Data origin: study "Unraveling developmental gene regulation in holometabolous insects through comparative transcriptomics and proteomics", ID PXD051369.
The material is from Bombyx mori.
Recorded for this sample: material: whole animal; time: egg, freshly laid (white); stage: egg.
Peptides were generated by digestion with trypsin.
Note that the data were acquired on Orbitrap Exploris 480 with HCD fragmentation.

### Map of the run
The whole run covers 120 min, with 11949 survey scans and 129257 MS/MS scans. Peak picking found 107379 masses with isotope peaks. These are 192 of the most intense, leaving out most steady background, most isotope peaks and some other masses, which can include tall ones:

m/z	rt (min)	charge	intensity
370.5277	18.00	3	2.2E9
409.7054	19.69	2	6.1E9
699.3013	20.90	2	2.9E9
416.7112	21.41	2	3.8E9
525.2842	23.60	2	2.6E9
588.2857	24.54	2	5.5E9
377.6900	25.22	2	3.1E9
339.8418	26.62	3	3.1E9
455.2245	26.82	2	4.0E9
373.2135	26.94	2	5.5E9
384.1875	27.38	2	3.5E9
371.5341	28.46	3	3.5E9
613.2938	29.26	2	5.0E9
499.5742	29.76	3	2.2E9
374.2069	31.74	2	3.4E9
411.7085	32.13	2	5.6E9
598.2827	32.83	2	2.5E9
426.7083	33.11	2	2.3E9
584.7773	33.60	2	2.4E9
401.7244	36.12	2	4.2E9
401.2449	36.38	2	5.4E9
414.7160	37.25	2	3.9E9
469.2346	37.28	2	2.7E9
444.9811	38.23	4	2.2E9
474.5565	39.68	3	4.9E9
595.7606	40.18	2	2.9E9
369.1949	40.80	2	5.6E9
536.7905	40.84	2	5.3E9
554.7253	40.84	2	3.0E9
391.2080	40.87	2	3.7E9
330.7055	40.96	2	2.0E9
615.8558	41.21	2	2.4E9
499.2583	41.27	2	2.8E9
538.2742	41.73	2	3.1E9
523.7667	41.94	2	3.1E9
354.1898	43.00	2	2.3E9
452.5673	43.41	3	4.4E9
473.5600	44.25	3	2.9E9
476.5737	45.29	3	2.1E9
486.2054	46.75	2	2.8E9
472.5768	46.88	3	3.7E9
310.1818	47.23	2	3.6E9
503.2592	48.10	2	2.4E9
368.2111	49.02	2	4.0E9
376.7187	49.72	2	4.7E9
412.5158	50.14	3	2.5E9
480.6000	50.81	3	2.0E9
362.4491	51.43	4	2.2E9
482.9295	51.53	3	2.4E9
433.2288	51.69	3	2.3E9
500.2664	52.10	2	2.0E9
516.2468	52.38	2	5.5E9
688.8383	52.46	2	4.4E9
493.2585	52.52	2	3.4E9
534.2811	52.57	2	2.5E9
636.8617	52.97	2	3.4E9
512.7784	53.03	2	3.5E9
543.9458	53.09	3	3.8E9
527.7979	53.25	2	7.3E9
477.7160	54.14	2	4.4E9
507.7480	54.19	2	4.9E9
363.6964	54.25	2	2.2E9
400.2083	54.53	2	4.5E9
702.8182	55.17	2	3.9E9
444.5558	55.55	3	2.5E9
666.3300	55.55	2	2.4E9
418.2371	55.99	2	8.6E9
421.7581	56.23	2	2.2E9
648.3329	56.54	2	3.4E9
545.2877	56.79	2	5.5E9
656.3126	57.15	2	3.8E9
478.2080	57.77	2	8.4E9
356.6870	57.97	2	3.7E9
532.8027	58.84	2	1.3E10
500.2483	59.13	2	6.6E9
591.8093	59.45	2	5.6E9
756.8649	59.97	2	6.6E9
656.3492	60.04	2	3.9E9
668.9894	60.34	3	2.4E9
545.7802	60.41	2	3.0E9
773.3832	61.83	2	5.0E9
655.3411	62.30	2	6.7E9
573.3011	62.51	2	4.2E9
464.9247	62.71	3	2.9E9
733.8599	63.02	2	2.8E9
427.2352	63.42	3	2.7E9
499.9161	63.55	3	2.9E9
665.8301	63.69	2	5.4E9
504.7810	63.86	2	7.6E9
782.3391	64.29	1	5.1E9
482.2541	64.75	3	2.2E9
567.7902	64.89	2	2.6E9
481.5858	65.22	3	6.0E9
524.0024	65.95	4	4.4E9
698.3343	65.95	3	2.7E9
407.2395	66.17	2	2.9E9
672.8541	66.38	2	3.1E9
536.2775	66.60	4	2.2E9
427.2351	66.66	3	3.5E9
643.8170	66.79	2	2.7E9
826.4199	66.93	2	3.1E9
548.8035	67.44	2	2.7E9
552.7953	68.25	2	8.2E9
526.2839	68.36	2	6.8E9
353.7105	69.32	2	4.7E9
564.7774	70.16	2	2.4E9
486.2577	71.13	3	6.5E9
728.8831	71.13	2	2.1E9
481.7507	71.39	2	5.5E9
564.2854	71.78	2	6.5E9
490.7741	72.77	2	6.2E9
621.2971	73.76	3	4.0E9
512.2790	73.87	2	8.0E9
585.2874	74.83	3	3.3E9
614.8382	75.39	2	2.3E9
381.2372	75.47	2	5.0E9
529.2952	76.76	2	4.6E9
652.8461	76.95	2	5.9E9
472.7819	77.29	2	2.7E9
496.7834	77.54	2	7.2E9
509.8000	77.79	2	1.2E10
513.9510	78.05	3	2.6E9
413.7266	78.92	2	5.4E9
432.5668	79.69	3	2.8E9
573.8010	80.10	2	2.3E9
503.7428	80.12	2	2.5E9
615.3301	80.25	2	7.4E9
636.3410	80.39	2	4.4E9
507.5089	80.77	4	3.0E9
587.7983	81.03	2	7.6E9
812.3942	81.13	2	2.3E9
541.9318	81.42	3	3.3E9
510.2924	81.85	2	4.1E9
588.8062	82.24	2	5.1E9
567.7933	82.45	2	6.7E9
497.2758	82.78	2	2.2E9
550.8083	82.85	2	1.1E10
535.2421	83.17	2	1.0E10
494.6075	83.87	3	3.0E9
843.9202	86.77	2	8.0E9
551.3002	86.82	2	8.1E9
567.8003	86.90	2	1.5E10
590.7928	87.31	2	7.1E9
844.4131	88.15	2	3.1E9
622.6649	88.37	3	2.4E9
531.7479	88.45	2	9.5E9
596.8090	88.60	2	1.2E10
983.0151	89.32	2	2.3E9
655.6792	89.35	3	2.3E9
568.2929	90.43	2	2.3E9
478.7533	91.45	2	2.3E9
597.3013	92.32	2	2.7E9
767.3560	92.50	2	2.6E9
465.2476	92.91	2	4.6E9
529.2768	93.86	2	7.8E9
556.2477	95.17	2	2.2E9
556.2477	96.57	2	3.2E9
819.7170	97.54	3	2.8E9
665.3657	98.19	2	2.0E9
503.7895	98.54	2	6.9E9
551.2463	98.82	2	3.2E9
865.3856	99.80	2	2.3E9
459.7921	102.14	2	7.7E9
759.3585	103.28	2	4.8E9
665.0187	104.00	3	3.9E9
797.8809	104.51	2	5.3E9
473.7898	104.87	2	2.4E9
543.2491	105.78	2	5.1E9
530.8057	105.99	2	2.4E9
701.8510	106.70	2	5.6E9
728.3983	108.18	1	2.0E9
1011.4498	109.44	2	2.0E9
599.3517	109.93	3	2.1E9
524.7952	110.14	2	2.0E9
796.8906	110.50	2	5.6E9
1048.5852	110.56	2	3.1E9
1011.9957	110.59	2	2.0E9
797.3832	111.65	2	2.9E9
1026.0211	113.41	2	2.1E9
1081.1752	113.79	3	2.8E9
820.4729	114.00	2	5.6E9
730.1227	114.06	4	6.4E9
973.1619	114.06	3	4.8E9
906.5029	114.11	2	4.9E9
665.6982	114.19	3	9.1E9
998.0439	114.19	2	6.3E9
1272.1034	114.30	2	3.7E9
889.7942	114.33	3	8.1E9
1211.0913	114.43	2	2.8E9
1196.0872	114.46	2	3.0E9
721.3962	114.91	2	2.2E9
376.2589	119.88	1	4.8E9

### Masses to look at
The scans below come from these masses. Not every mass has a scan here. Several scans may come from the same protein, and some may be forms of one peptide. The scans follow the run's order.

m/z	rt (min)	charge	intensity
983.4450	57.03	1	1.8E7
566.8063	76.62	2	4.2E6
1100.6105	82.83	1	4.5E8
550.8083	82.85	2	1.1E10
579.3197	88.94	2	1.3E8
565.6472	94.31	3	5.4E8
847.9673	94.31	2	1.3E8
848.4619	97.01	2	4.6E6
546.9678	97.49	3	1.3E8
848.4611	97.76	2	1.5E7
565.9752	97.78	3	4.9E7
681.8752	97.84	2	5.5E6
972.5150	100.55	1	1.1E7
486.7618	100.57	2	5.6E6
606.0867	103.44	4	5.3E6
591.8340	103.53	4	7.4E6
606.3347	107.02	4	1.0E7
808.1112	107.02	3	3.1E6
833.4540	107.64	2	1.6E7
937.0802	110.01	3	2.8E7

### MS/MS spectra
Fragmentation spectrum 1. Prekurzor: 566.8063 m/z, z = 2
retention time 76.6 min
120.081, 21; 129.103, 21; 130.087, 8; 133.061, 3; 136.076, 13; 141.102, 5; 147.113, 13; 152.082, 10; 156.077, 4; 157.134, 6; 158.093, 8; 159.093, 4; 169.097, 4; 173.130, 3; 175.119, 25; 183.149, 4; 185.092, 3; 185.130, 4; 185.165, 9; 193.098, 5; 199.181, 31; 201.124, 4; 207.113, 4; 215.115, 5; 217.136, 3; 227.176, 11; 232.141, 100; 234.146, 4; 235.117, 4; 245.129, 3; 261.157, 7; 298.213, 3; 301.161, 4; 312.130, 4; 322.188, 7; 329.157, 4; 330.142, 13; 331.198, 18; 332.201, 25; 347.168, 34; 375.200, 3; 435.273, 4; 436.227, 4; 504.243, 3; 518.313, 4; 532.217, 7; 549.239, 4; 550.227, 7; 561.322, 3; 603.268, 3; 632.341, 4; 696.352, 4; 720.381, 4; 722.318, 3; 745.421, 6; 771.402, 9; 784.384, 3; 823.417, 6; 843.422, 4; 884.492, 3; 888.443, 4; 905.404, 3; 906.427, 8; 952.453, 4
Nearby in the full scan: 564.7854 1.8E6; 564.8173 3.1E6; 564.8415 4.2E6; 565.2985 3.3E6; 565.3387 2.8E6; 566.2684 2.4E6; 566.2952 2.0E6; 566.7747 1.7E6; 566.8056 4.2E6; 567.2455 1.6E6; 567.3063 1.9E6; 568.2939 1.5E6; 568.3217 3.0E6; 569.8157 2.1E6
Fragment matches:
- 147.113: y1+
- 261.157: y2+
- 375.200: y3+
- 504.243: y4+
- 722.318: y5+
- 906.427: y7+
- 227.176: b2+
- 298.213: b3+
- 129.103: y1-H2O+
- 130.087: y1-NH3+
- 199.181: a2+
- 159.093: imm(W)
Top hit: LIALW[Dioxidation]ENNK 75%
Protein: Low molecular mass lipoprotein 3 (LP3, Q00802) (or a close relative), if the peptide is right

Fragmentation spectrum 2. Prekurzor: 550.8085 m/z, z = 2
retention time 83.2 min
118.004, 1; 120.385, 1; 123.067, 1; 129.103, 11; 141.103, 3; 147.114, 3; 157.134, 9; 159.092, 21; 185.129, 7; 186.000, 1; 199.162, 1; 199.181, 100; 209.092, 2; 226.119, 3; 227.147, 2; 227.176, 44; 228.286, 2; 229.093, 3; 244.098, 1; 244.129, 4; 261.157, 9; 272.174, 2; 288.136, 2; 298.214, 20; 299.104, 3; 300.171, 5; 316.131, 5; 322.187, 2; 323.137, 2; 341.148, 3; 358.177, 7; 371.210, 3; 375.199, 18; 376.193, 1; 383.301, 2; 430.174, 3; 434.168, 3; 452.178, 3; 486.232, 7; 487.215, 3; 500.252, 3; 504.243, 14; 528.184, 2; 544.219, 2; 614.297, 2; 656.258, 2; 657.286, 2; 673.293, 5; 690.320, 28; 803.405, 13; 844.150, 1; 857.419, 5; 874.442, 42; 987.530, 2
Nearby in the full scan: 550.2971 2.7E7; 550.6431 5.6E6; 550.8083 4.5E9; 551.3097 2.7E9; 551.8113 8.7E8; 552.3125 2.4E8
Fragment matches:
- 147.114: y1+
- 261.157: y2+
- 375.199: y3+
- 504.243: y4+
- 690.320: y5+
- 803.405: y6+
- 874.442: y7+
- 987.530: y8+
- 227.176: b2+
- 298.214: b3+
- 129.103: y1-H2O+
- 244.129: y2-NH3+
- 358.177: y3-NH3+
- 486.232: y4-H2O+
- 487.215: y4-NH3+
- 673.293: y5-NH3+
- 857.419: y7-NH3+
- 199.181: a2+
- 157.134: int IA-CO
- 185.129: int IA
- 229.093: int NN
- 272.174: int LW-CO
- 288.136: int WE-CO
- 300.171: int LW
- 316.131: int WE
- 371.210: int ALW
- 430.174: int WEN
- 500.252: int ALWE
- 544.219: int WENN
- 159.092: imm(W)
Top hit: LIALWENNK 99%
Protein: Low molecular mass lipoprotein 3 (LP3, Q00802) (or a close relative)

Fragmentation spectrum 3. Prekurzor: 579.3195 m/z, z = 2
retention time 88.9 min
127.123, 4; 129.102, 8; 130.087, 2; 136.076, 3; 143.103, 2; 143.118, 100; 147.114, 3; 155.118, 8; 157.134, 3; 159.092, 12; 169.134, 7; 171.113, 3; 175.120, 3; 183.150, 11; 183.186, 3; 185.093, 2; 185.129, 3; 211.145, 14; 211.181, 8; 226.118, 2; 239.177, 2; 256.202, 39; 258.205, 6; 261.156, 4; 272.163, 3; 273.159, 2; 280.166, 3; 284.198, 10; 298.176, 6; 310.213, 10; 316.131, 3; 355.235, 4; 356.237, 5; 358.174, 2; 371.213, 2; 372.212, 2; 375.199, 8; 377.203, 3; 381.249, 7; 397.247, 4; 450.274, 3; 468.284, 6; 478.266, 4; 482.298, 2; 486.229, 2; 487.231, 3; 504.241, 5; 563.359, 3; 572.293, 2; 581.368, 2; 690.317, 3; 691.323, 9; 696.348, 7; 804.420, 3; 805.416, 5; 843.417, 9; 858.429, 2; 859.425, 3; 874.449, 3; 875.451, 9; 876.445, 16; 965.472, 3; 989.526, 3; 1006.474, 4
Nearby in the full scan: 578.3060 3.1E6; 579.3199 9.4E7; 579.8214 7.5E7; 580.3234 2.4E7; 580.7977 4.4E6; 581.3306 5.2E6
Compared with scan 2, the neutral mass is about 57.02 Da heavier. Shared peaks include that scan's y1+, y2+, y3+, y4+, y5+ and y7+. Shifted by that mass: scan 2's b2+ to 284.198, b3+ to 355.235.
Fragment matches:
- 147.114: y1+
- 261.156: y2+
- 375.199: y3+
- 504.241: y4+
- 690.317: y5+
- 874.449: y7+
- 171.113: b1+
- 284.198: b2+
- 355.235: b3+
- 129.102: y1-H2O+
- 130.087: y1-NH3+
- 358.174: y3-NH3+
- 486.229: y4-H2O+
- 143.118: a1+
- 256.202: a2+
- 157.134: int IA-CO
- 185.129: int IA
- 316.131: int WE
- 159.092: imm(W)
Top hit: [Carbamidomethyl]-LIALWENNK 75%
Protein: Low molecular mass lipoprotein 3 (LP3, Q00802) (or a close relative), if the peptide is right

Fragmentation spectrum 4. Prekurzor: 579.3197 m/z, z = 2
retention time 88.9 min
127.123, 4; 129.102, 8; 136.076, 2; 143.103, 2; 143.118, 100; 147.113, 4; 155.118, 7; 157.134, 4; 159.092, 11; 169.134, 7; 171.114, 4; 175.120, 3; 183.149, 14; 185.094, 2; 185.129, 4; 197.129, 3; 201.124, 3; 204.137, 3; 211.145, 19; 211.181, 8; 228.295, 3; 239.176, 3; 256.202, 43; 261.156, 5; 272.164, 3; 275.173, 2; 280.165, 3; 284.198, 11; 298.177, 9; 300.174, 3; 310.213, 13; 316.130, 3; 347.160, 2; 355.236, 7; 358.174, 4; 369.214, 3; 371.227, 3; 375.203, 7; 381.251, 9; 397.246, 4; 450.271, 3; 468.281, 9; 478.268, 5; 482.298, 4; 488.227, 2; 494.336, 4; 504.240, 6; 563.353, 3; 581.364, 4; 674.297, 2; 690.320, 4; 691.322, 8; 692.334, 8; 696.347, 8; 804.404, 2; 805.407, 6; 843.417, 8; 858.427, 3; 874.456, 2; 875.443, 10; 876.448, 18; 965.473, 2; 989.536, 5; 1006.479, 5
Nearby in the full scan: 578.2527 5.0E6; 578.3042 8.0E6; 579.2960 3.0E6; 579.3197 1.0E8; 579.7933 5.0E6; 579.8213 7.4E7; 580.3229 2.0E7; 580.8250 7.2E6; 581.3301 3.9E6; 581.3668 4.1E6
Compared with scan 2, the neutral mass is about 57.02 Da heavier. Shared peaks include scan 2's y1+, y2+, y3+, y4+, y5+ and y7+. Moved by the same mass: that scan's b2+ to 284.198, b3+ to 355.236.
Fragment matches:
- 147.113: y1+
- 261.156: y2+
- 375.203: y3+
- 504.240: y4+
- 690.320: y5+
- 874.456: y7+
- 171.114: b1+
- 284.198: b2+
- 355.236: b3+
- 129.102: y1-H2O+
- 358.174: y3-NH3+
- 143.118: a1+
- 256.202: a2+
- 157.134: int IA-CO
- 185.129: int IA
- 300.174: int LW
- 316.130: int WE
- 159.092: imm(W)
Top hit: [Carbamidomethyl]-LIALWENNK 75%
Protein: Low molecular mass lipoprotein 3 (LP3, Q00802) (or a close relative), if the peptide is right

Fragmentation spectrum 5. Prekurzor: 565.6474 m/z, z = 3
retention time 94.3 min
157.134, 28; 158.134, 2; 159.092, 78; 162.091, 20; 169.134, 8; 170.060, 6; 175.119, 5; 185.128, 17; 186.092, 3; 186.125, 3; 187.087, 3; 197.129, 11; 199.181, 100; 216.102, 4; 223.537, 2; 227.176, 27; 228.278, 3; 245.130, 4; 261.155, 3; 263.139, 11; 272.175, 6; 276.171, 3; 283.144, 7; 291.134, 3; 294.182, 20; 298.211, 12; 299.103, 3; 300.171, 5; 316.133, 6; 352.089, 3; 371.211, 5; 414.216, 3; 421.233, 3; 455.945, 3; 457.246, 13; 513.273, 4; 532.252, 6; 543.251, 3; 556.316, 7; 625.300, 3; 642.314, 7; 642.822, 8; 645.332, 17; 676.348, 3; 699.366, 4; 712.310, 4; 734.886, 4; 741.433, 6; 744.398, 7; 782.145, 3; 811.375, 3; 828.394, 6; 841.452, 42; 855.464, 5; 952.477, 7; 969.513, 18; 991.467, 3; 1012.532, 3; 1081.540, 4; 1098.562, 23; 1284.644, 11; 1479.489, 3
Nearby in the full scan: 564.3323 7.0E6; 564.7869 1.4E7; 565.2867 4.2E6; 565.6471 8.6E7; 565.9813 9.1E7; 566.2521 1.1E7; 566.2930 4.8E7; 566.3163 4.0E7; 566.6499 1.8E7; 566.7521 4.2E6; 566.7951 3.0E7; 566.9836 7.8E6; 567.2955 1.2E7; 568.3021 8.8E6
Relative to scan 2, the neutral mass is about 594.32 Da heavier. Shared peaks include scan 2's b2+ and b3+. Shifted by that mass: that scan's y1+ to 741.433 (y5+ here), y2+ to 855.464 (y6+ here), y3+ to 969.513 (y7+ here), y4+ to 1098.562 (y8+ here), y5+ to 1284.644 (y9+ here).
Fragment matches:
- 294.182: y2+
- 457.246: y3+
- 556.316: y4+
- 741.433: y5+
- 855.464: y6+
- 969.513: y7+
- 1098.562: y8+
- 1284.644: y9+
- 642.822: y9++
- 699.366: y10++
- 734.886: y11++
- 227.176: b2+
- 298.211: b3+
- 276.171: y2-H2O+
- 952.477: y7-NH3+
- 1081.540: y8-NH3+
- 199.181: a2+
- 157.134: int IA-CO
- 185.128: int IA
- 263.139: int VY
- 272.175: int LW-CO
- 300.171: int LW
- 371.211: int ALW
- 543.251: int ENNK[Carbamidomethyl]
- 159.092: imm(W)
Top hit: LIALWENNK[Carbamidomethyl]VYFK 90%
Protein: Low molecular mass lipoprotein 3 (LP3, Q00802) (or a close relative)

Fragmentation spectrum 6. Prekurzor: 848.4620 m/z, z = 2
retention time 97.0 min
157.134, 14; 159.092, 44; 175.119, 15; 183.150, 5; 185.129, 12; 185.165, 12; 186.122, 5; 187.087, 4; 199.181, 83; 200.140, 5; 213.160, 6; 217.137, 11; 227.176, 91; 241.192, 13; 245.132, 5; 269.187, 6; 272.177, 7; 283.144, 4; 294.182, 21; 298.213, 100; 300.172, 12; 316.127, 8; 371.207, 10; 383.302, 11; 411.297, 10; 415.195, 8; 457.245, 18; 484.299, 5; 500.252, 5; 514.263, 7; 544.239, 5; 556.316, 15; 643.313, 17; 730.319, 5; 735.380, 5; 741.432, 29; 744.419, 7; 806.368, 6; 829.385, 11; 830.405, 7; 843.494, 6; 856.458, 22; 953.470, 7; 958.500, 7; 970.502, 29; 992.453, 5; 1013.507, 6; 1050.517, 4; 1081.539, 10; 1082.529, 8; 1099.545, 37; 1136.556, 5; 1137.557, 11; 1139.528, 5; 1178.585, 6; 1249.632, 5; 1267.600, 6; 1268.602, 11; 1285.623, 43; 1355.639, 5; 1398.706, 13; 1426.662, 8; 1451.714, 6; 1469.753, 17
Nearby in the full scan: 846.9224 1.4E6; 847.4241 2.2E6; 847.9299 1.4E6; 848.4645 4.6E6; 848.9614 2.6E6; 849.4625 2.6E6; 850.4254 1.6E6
Against scan 5, this peptide measures about 0.99 Da heavier. The peaks in common include that scan's b2+, b3+, y2+, y3+ and y4+. Shifted by that mass, divided by the ion's charge: scan 5's y6+ to 856.458, y7+ to 970.502, y8+ to 1099.545, y9+ to 1285.623, y9++ to 643.313.
Fragment matches:
- 294.182: y2+
- 457.245: y3+
- 556.316: y4+
- 856.458: y6+
- 970.502: y7+
- 1099.545: y8+
- 1285.623: y9+
- 643.313: y9++
- 1398.706: y10+
- 1469.753: y11+
- 735.380: y11++
- 227.176: b2+
- 298.213: b3+
- 411.297: b4+
- 953.470: y7-NH3+
- 1081.539: y8-H2O+
- 1268.602: y9-NH3+
- 199.181: a2+
- 383.302: a4+
- 157.134: int IA-CO
- 185.129: int IA
- 272.177: int LW-CO
- 300.172: int LW
- 316.127: int WE
- 371.207: int ALW
- 415.195: int NNK[Carboxymethyl]
- 500.252: int ALWE
- 514.263: int NNK[Carboxymethyl]V
- 544.239: int ENNK[Carboxymethyl]
- 159.092: imm(W)
Top hit: LIALWENNK[Carboxymethyl]VYFK 75%
Protein: Low molecular mass lipoprotein 3 (LP3, Q00802) (or a close relative), if the peptide is right

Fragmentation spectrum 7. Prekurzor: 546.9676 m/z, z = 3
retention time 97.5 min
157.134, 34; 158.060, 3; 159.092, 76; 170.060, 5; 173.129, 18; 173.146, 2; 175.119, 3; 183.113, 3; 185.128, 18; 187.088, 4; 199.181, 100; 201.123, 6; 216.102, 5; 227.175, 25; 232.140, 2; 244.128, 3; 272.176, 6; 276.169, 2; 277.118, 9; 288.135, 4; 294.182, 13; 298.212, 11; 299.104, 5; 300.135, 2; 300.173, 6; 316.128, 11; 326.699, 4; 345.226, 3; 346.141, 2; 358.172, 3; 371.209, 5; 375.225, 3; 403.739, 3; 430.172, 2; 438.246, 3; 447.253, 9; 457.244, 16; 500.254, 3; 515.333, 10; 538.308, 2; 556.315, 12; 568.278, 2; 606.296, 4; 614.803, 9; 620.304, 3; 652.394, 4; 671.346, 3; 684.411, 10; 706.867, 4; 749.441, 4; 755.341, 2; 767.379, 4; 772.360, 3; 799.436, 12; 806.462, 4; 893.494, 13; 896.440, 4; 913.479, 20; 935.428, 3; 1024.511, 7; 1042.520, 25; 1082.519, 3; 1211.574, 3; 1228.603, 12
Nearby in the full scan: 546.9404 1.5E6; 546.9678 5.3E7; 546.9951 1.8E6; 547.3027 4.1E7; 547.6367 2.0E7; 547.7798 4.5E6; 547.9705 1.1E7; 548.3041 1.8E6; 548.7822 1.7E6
Against scan 5, this peptide measures about 56.04 Da lighter. Recurring here: that scan's b2+, b3+, y2+, y3+ and y4+. Shifted by that mass, divided by the ion's charge: scan 5's y6+ to 799.436, y7+ to 913.479, y8+ to 1042.520, y9+ to 1228.603, y9++ to 614.803.
Fragment matches:
- 294.182: y2+
- 457.244: y3+
- 556.315: y4+
- 684.411: y5+
- 799.436: y6+
- 913.479: y7+
- 1042.520: y8+
- 1228.603: y9+
- 614.803: y9++
- 671.346: y10++
- 706.867: y11++
- 227.175: b2+
- 298.212: b3+
- 276.169: y2-H2O+
- 1024.511: y8-H2O+
- 1211.574: y9-NH3+
- 606.296: y9-NH3++
- 199.181: a2+
- 157.134: int IA-CO
- 185.128: int IA
- 244.128: int N[Deamidated]K
- 272.176: int LW-CO
- 288.135: int WE-CO
- 300.173: int LW
- 316.128: int WE
- 358.172: int NN[Deamidated]K
- 371.209: int ALW
- 430.172: int WEN
- 500.254: int ALWE
- 159.092: imm(W)
Top hit: LIALWENN[Deamidated]KVYFK 95%
Protein: Low molecular mass lipoprotein 3 (LP3, Q00802) (or a close relative)

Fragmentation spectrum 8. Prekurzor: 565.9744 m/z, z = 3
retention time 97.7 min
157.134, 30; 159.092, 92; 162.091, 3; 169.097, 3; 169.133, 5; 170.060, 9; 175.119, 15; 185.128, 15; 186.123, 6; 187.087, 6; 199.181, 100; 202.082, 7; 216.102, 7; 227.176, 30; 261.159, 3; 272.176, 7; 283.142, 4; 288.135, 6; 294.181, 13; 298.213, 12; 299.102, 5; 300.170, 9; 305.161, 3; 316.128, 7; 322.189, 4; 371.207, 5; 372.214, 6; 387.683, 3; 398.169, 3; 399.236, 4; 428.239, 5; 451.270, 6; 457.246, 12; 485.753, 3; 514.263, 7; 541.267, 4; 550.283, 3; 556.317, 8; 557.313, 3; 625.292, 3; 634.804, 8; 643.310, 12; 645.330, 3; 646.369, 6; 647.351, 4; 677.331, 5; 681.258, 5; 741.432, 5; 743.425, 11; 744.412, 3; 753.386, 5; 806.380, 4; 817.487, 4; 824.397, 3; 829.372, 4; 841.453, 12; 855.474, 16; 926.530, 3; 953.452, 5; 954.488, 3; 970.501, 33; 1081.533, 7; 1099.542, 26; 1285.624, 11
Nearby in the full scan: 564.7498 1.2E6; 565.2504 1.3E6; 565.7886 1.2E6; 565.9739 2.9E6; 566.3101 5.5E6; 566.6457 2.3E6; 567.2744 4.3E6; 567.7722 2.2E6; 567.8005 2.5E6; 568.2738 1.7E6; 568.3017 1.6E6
Compared with scan 5, this peptide measures about 0.98 Da heavier. Shared peaks include that scan's b2+, b3+, y2+, y3+ and y4+. Shifted by that mass, divided by the ion's charge: that scan's y7+ to 970.501, y8+ to 1099.542, y9+ to 1285.624, y9++ to 643.310.
Fragment matches:
- 294.181: y2+
- 457.246: y3+
- 556.317: y4+
- 970.501: y7+
- 485.753: y7++
- 1099.542: y8+
- 1285.624: y9+
- 643.310: y9++
- 227.176: b2+
- 298.213: b3+
- 1081.533: y8-H2O+
- 541.267: y8-H2O++
- 634.804: y9-NH3++
- 199.181: a2+
- 157.134: int IA-CO
- 185.128: int IA
- 272.176: int LW-CO
- 288.135: int WE-CO
- 300.170: int LW
- 316.128: int WE
- 371.207: int ALW
- 514.263: int NNK[Carboxymethyl]V
- 159.092: imm(W)
Top hit: LIALWENNK[Carboxymethyl]VYFK 70%
Protein: Low molecular mass lipoprotein 3 (LP3, Q00802) (or a close relative), if the peptide is right

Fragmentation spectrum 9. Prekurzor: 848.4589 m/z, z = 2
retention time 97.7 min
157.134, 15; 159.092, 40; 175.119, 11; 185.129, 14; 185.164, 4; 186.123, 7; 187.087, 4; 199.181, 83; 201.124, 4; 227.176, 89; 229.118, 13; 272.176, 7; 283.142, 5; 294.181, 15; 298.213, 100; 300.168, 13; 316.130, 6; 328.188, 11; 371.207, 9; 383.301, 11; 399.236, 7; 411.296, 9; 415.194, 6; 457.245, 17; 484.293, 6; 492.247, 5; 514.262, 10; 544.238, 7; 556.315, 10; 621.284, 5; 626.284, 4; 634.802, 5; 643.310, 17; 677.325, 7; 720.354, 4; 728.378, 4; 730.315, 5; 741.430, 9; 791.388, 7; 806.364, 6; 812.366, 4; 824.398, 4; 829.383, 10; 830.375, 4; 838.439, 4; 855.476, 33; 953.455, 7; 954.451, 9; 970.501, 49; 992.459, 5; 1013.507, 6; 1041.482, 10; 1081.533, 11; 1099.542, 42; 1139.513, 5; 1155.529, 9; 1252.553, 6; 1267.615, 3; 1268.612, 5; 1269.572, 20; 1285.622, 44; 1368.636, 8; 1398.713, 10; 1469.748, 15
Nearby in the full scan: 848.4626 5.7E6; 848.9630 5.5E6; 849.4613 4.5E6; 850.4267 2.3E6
Compared with scan 5, the neutral mass is about 0.98 Da heavier. The peaks in common include that scan's b2+, b3+, y2+, y3+ and y4+. Shifted by that mass, divided by the ion's charge: scan 5's y7+ to 970.501, y8+ to 1099.542, y9+ to 1285.622, y9++ to 643.310.
Fragment matches:
- 294.181: y2+
- 457.245: y3+
- 556.315: y4+
- 970.501: y7+
- 1099.542: y8+
- 1285.622: y9+
- 643.310: y9++
- 1398.713: y10+
- 1469.748: y11+
- 227.176: b2+
- 298.213: b3+
- 411.296: b4+
- 1081.533: y8-H2O+
- 1267.615: y9-H2O+
- 634.802: y9-NH3++
- 199.181: a2+
- 383.301: a4+
- 157.134: int IA-CO
- 185.129: int IA
- 272.176: int LW-CO
- 300.168: int LW
- 316.130: int WE
- 371.207: int ALW
- 415.194: int NNK[Carboxymethyl]
- 484.293: int IALW
- 514.262: int NNK[Carboxymethyl]V
- 544.238: int ENNK[Carboxymethyl]
- 159.092: imm(W)
- 1268.612: y9-H2O+ 13C
Top hit: LIALWENNK[Carboxymethyl]VYFK 70%
Protein: Low molecular mass lipoprotein 3 (LP3, Q00802) (or a close relative), if the peptide is right

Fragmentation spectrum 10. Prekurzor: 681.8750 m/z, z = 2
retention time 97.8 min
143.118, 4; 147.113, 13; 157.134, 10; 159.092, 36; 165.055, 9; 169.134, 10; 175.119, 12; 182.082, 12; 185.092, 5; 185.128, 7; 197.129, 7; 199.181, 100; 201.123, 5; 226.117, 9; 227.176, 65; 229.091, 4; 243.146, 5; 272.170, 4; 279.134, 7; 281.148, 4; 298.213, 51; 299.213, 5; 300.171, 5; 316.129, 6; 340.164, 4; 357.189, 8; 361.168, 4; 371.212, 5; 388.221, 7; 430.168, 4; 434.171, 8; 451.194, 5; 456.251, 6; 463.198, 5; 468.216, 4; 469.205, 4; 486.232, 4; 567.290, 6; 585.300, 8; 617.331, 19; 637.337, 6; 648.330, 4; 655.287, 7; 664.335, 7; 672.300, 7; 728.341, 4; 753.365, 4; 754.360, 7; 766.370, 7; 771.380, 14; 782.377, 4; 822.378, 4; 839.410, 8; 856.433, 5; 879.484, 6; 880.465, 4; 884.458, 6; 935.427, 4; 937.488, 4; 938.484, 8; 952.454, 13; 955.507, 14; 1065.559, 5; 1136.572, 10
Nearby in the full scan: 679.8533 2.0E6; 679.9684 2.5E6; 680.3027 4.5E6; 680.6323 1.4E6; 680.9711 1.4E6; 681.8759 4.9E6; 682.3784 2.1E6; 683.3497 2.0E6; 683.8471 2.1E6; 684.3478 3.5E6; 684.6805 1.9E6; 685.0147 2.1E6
Compared with scan 2, the neutral mass is about 262.13 Da heavier. Shared peaks include scan 2's b2+ and b3+. Shifted by that mass: that scan's y3+ to 637.337 (y5+ here), y4+ to 766.370 (y6+ here), y5+ to 952.454 (y7+ here), y7+ to 1136.572 (y9+ here).
Fragment matches:
- 182.082: y1+
- 281.148: y2+
- 637.337: y5+
- 766.370: y6+
- 952.454: y7+
- 1136.572: y9+
- 227.176: b2+
- 298.213: b3+
- 935.427: y7-NH3+
- 468.216: y7-NH3++
- 937.488: b8-NH3+
- 1065.559: b9-NH3+
- 199.181: a2+
- 157.134: int IA-CO
- 185.128: int IA
- 229.091: int NN
- 243.146: int NK
- 300.171: int LW
- 316.129: int WE
- 357.189: int NNK
- 486.232: int ENNK
- 159.092: imm(W)
Top hit: LIALWENNKVY 99%
Protein: Low molecular mass lipoprotein 3 (LP3, Q00802) (or a close relative)

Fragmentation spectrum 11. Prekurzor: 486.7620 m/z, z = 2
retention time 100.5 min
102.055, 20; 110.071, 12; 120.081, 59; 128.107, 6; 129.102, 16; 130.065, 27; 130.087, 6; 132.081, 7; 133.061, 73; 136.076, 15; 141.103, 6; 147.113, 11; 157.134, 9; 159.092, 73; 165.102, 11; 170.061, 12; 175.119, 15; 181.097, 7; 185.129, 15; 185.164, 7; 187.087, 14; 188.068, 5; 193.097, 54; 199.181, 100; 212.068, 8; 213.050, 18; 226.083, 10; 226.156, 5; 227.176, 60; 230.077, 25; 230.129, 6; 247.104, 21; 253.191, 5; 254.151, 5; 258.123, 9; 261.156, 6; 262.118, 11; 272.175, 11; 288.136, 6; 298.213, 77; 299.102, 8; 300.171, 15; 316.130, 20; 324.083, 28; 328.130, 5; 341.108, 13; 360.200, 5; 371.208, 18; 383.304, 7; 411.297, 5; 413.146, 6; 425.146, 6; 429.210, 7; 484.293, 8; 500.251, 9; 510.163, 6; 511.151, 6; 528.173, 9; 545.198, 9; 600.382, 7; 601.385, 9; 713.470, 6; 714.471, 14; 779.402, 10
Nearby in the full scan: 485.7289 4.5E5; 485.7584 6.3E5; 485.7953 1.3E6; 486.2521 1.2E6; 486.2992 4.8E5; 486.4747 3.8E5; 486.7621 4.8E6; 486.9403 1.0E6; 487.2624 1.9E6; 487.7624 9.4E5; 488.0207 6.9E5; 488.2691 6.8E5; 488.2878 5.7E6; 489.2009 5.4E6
Relative to scan 2, this peptide measures about 128.09 Da lighter. Shared peaks include that scan's b2+ and b3+. Moved by the same mass: scan 2's y2+ to 133.061 (y1+ here), y3+ to 247.104 (y2+ here).
Fragment matches:
- 133.061: y1+
- 247.104: y2+
- 227.176: b2+
- 298.213: b3+
- 411.297: b4+
- 230.077: y2-NH3+
- 545.198: y4-NH3+
- 199.181: a2+
- 383.304: a4+
- 157.134: int IA-CO
- 185.129: int IA
- 272.175: int LW-CO
- 288.136: int WE-CO
- 300.171: int LW
- 316.130: int WE
- 371.208: int ALW
- 429.210: int LWE
- 484.293: int IALW
- 500.251: int ALWE
- 102.055: imm(E)
- 159.092: imm(W)
Top hit: LIALWENN 98%
Protein: Low molecular mass lipoprotein 3 (LP3, Q00802) (or a close relative)

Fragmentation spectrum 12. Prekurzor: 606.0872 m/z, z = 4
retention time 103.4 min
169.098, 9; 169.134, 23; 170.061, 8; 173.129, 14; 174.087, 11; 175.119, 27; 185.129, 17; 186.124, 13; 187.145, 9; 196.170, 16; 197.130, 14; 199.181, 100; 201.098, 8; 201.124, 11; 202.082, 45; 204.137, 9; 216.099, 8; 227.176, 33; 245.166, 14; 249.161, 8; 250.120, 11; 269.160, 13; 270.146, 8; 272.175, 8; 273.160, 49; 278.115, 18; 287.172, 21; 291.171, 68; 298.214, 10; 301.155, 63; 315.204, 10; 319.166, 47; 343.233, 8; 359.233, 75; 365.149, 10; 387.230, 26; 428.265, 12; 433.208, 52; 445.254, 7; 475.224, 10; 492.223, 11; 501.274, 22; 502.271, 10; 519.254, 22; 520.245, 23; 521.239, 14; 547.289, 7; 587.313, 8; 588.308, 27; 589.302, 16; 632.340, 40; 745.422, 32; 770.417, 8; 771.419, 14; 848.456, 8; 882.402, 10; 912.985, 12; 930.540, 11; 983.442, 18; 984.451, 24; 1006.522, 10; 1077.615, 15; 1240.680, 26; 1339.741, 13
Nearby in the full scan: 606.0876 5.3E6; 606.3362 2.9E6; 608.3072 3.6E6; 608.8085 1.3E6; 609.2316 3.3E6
Relative to scan 10, this peptide measures about 1058.58 Da heavier. The peaks in common include that scan's b2+ and b3+. Shifted by that mass: scan 10's y1+ to 1240.680 (y9+ here), y2+ to 1339.741 (y10+ here).
Fragment matches:
- 175.119: y1+
- 519.254: y4+
- 632.340: y5+
- 745.422: y6+
- 930.540: y7+
- 1077.615: y8+
- 1240.680: y9+
- 1339.741: y10+
- 912.985: y14++
- 227.176: b2+
- 298.214: b3+
- 199.181: a2+
Top hit: LIALWENNKVYFK[Carbamidomethyl]ILNTER 90%
Protein: Low molecular mass lipoprotein 3 (LP3, Q00802) (or a close relative)

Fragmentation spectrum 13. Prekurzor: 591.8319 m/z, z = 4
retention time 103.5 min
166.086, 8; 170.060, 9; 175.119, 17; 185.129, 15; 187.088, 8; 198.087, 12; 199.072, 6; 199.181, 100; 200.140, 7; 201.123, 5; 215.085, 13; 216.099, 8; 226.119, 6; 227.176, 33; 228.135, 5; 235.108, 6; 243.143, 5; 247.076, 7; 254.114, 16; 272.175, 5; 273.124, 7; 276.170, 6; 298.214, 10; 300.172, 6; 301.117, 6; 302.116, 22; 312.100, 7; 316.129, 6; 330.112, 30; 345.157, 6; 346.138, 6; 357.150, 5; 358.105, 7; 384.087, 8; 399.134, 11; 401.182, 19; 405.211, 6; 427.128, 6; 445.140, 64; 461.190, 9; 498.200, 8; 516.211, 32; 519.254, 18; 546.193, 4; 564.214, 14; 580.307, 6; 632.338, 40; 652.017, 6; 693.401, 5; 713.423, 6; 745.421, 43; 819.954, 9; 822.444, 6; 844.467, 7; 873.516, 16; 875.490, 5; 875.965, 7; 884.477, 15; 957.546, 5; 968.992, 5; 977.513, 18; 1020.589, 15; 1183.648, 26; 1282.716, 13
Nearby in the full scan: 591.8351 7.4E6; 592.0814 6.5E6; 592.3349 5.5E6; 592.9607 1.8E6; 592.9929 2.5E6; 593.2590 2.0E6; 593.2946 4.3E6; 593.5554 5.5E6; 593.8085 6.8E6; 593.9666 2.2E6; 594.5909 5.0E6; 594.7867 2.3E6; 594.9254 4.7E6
Relative to scan 12, the neutral mass is about 57.02 Da lighter. Shared peaks include scan 12's b2+, b3+, y1+, y4+, y5+ and y6+. Shifted by that mass, divided by the ion's charge: scan 12's y7+ to 873.516, y8+ to 1020.589, y9+ to 1183.648, y10+ to 1282.716, y14++ to 884.477.
Fragment matches:
- 175.119: y1+
- 405.211: y3+
- 519.254: y4+
- 632.338: y5+
- 745.421: y6+
- 873.516: y7+
- 1020.589: y8+
- 1183.648: y9+
- 1282.716: y10+
- 819.954: y13++
- 884.477: y14++
- 977.513: y15++
- 652.017: y15+++
- 227.176: b2+
- 298.214: b3+
- 875.965: y14-NH3++
- 199.181: a2+
- 185.129: int IA
- 198.087: int NT-H2O
- 200.140: int LN-CO
- 216.099: int NT
- 228.135: int LN
- 272.175: int LW-CO
- 276.170: int FK
- 300.172: int LW
- 316.129: int WE
Top hit: LIALWENNKVYFKILNTER 99%
Protein: Low molecular mass lipoprotein 3 (LP3, Q00802) (or a close relative)

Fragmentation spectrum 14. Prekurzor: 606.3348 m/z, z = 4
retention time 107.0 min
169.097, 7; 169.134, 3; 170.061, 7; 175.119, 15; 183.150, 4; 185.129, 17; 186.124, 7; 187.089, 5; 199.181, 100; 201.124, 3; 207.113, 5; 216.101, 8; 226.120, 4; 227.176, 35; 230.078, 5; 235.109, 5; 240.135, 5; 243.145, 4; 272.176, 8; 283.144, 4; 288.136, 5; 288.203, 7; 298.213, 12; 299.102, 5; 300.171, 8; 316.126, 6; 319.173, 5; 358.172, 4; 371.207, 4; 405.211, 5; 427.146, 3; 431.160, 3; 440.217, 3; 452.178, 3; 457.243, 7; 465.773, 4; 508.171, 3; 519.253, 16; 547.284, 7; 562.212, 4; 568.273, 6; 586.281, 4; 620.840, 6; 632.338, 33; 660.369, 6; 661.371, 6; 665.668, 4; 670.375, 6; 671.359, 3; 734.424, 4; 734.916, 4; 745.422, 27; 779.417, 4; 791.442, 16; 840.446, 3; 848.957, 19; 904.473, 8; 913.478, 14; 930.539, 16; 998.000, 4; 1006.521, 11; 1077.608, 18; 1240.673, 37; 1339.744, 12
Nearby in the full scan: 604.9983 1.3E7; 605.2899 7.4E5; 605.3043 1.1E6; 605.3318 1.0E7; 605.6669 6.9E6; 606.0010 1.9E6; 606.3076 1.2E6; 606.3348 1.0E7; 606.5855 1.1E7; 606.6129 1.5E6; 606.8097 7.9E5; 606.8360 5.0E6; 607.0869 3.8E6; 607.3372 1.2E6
Fragment matches:
- 175.119: y1+
- 405.211: y3+
- 519.253: y4+
- 632.338: y5+
- 745.422: y6+
- 734.916: y11++
- 848.957: y13++
- 913.478: y14++
- 1006.521: y15++
- 227.176: b2+
- 298.213: b3+
- 904.473: y14-H2O++
- 998.000: y15-NH3++
- 199.181: a2+
- 185.129: int IA
- 243.145: int NK
- 272.176: int LW-CO
- 300.171: int LW
- 371.207: int ALW
Top hit: LIALWENNKVYFK[Carboxymethyl]ILNTER 45%; else LIALWENNK[Carboxymethyl]VYFKILNTER 30%
The peaks do not settle the modification site.
Protein: Low molecular mass lipoprotein 3 (LP3, Q00802) (or a close relative), if the peptide is right

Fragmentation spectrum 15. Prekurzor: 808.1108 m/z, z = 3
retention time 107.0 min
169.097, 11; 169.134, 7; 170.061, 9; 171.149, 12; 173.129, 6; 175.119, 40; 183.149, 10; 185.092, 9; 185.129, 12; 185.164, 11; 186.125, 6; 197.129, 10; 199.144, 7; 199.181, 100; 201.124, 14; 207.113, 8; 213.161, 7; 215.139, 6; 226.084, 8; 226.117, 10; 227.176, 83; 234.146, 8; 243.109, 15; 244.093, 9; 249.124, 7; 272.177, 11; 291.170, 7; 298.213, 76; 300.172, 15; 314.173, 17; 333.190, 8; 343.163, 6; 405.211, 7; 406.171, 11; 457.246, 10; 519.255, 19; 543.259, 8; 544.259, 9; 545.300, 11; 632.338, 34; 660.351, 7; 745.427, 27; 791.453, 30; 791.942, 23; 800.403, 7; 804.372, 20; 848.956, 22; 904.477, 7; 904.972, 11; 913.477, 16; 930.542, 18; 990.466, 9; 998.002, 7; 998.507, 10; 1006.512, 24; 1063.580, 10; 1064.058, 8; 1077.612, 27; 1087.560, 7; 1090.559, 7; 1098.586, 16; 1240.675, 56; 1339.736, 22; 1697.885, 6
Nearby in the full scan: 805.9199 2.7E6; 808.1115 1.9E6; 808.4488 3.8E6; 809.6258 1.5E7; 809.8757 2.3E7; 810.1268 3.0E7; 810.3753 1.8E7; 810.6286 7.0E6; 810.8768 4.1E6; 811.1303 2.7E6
Fragment matches:
- 175.119: y1+
- 405.211: y3+
- 519.255: y4+
- 632.338: y5+
- 745.427: y6+
- 791.942: y12++
- 848.956: y13++
- 913.477: y14++
- 1006.512: y15++
- 1098.586: y17++
- 227.176: b2+
- 298.213: b3+
- 904.477: y14-H2O++
- 904.972: y14-NH3++
- 998.002: y15-NH3++
- 199.181: a2+
- 185.129: int IA
- 226.084: int EN-H2O
- 244.093: int EN
- 272.177: int LW-CO
- 300.172: int LW
- 543.259: int LWEN
- 998.507: y15-NH3++ 13C
Top hit: LIALWENNKVYFK[Carboxymethyl]ILNTER 40%; else LIALWENNK[Carboxymethyl]VYFKILNTER 30%
The peaks do not settle the modification site.
Protein: Low molecular mass lipoprotein 3 (LP3, Q00802) (or a close relative), if the peptide is right

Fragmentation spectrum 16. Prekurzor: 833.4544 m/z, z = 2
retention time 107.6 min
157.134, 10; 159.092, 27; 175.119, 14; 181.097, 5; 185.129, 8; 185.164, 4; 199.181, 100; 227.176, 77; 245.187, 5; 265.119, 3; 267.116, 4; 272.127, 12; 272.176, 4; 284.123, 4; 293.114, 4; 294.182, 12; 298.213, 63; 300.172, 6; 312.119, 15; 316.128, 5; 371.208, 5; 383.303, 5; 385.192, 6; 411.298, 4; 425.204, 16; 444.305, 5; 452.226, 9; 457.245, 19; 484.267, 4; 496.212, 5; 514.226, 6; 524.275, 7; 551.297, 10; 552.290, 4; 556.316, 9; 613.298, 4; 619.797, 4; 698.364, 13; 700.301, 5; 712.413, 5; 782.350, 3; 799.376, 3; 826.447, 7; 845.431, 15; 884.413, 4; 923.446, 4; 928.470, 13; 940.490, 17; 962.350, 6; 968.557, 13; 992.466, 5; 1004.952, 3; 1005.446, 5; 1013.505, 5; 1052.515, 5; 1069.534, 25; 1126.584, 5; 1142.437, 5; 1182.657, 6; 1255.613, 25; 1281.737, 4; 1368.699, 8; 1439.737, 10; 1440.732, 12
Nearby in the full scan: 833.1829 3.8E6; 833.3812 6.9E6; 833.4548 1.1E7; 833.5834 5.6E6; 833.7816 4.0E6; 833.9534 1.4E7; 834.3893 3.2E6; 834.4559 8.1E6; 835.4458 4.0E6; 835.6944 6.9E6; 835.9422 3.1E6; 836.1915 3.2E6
Against scan 5, the neutral mass is about 29.03 Da lighter. Shared peaks include that scan's b2+, b3+, y2+, y3+ and y4+. Shifted by that mass: that scan's y6+ to 826.447, y7+ to 940.490, y8+ to 1069.534, y9+ to 1255.613.
Fragment matches:
- 294.182: y2+
- 457.245: y3+
- 556.316: y4+
- 826.447: y6+
- 940.490: y7+
- 1069.534: y8+
- 1255.613: y9+
- 1368.699: y10+
- 1439.737: y11+
- 227.176: b2+
- 298.213: b3+
- 411.298: b4+
- 1052.515: y8-NH3+
- 619.797: y9-NH3++
- 199.181: a2+
- 383.303: a4+
- 157.134: int IA-CO
- 185.129: int IA
- 272.176: int LW-CO
- 300.172: int LW
- 316.128: int WE
- 371.208: int ALW
- 514.226: int ENNK[Formyl]
- 159.092: imm(W)
- 1440.732: y11+ 13C
Top hit: LIALWENNK[Formyl]VYFK 90%
Protein: Low molecular mass lipoprotein 3 (LP3, Q00802) (or a close relative)

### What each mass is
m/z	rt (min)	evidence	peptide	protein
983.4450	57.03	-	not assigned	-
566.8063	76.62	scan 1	LIALW[Dioxidation]ENNK (uncertain)	LP3 (or a close relative), if the peptide is right
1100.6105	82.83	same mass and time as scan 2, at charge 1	LIALWENNK	LP3 (or a close relative)
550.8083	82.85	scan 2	LIALWENNK	LP3 (or a close relative)
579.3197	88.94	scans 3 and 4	[Carbamidomethyl]-LIALWENNK (uncertain)	LP3 (or a close relative), if the peptide is right
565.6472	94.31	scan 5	LIALWENNK[Carbamidomethyl]VYFK	LP3 (or a close relative)
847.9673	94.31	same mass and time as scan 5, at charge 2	LIALWENNK[Carbamidomethyl]VYFK	LP3 (or a close relative)
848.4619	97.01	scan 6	LIALWENNK[Carboxymethyl]VYFK (uncertain)	LP3 (or a close relative), if the peptide is right
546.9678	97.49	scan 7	LIALWENN[Deamidated]KVYFK	LP3 (or a close relative)
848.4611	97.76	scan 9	LIALWENNK[Carboxymethyl]VYFK (uncertain)	LP3 (or a close relative), if the peptide is right
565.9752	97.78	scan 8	LIALWENNK[Carboxymethyl]VYFK (uncertain)	LP3 (or a close relative), if the peptide is right
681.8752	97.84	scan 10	LIALWENNKVY	LP3 (or a close relative)
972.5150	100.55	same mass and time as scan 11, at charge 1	LIALWENN	LP3 (or a close relative)
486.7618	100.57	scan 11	LIALWENN	LP3 (or a close relative)
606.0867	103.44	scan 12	LIALWENNKVYFK[Carbamidomethyl]ILNTER	LP3 (or a close relative)
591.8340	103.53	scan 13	LIALWENNKVYFKILNTER	LP3 (or a close relative)
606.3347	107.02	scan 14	LIALWENNKVYFK[Carboxymethyl]ILNTER (only a guess)	LP3 (or a close relative), if the peptide is right
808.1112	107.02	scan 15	LIALWENNKVYFK[Carboxymethyl]ILNTER (only a guess)	LP3 (or a close relative), if the peptide is right
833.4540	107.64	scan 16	LIALWENNK[Formyl]VYFK	LP3 (or a close relative)
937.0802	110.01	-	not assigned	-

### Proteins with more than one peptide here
- Scans 2, 5, 7, 10, 11, 12, 13 and 16: 5 peptides of Low molecular mass lipoprotein 3 (LP3, Q00802). These scans cover residues 148-166 of its 256 residues. Each could also come from a close relative. Scans 1, 3, 4, 6, 8, 9, 14 and 15 may belong here too.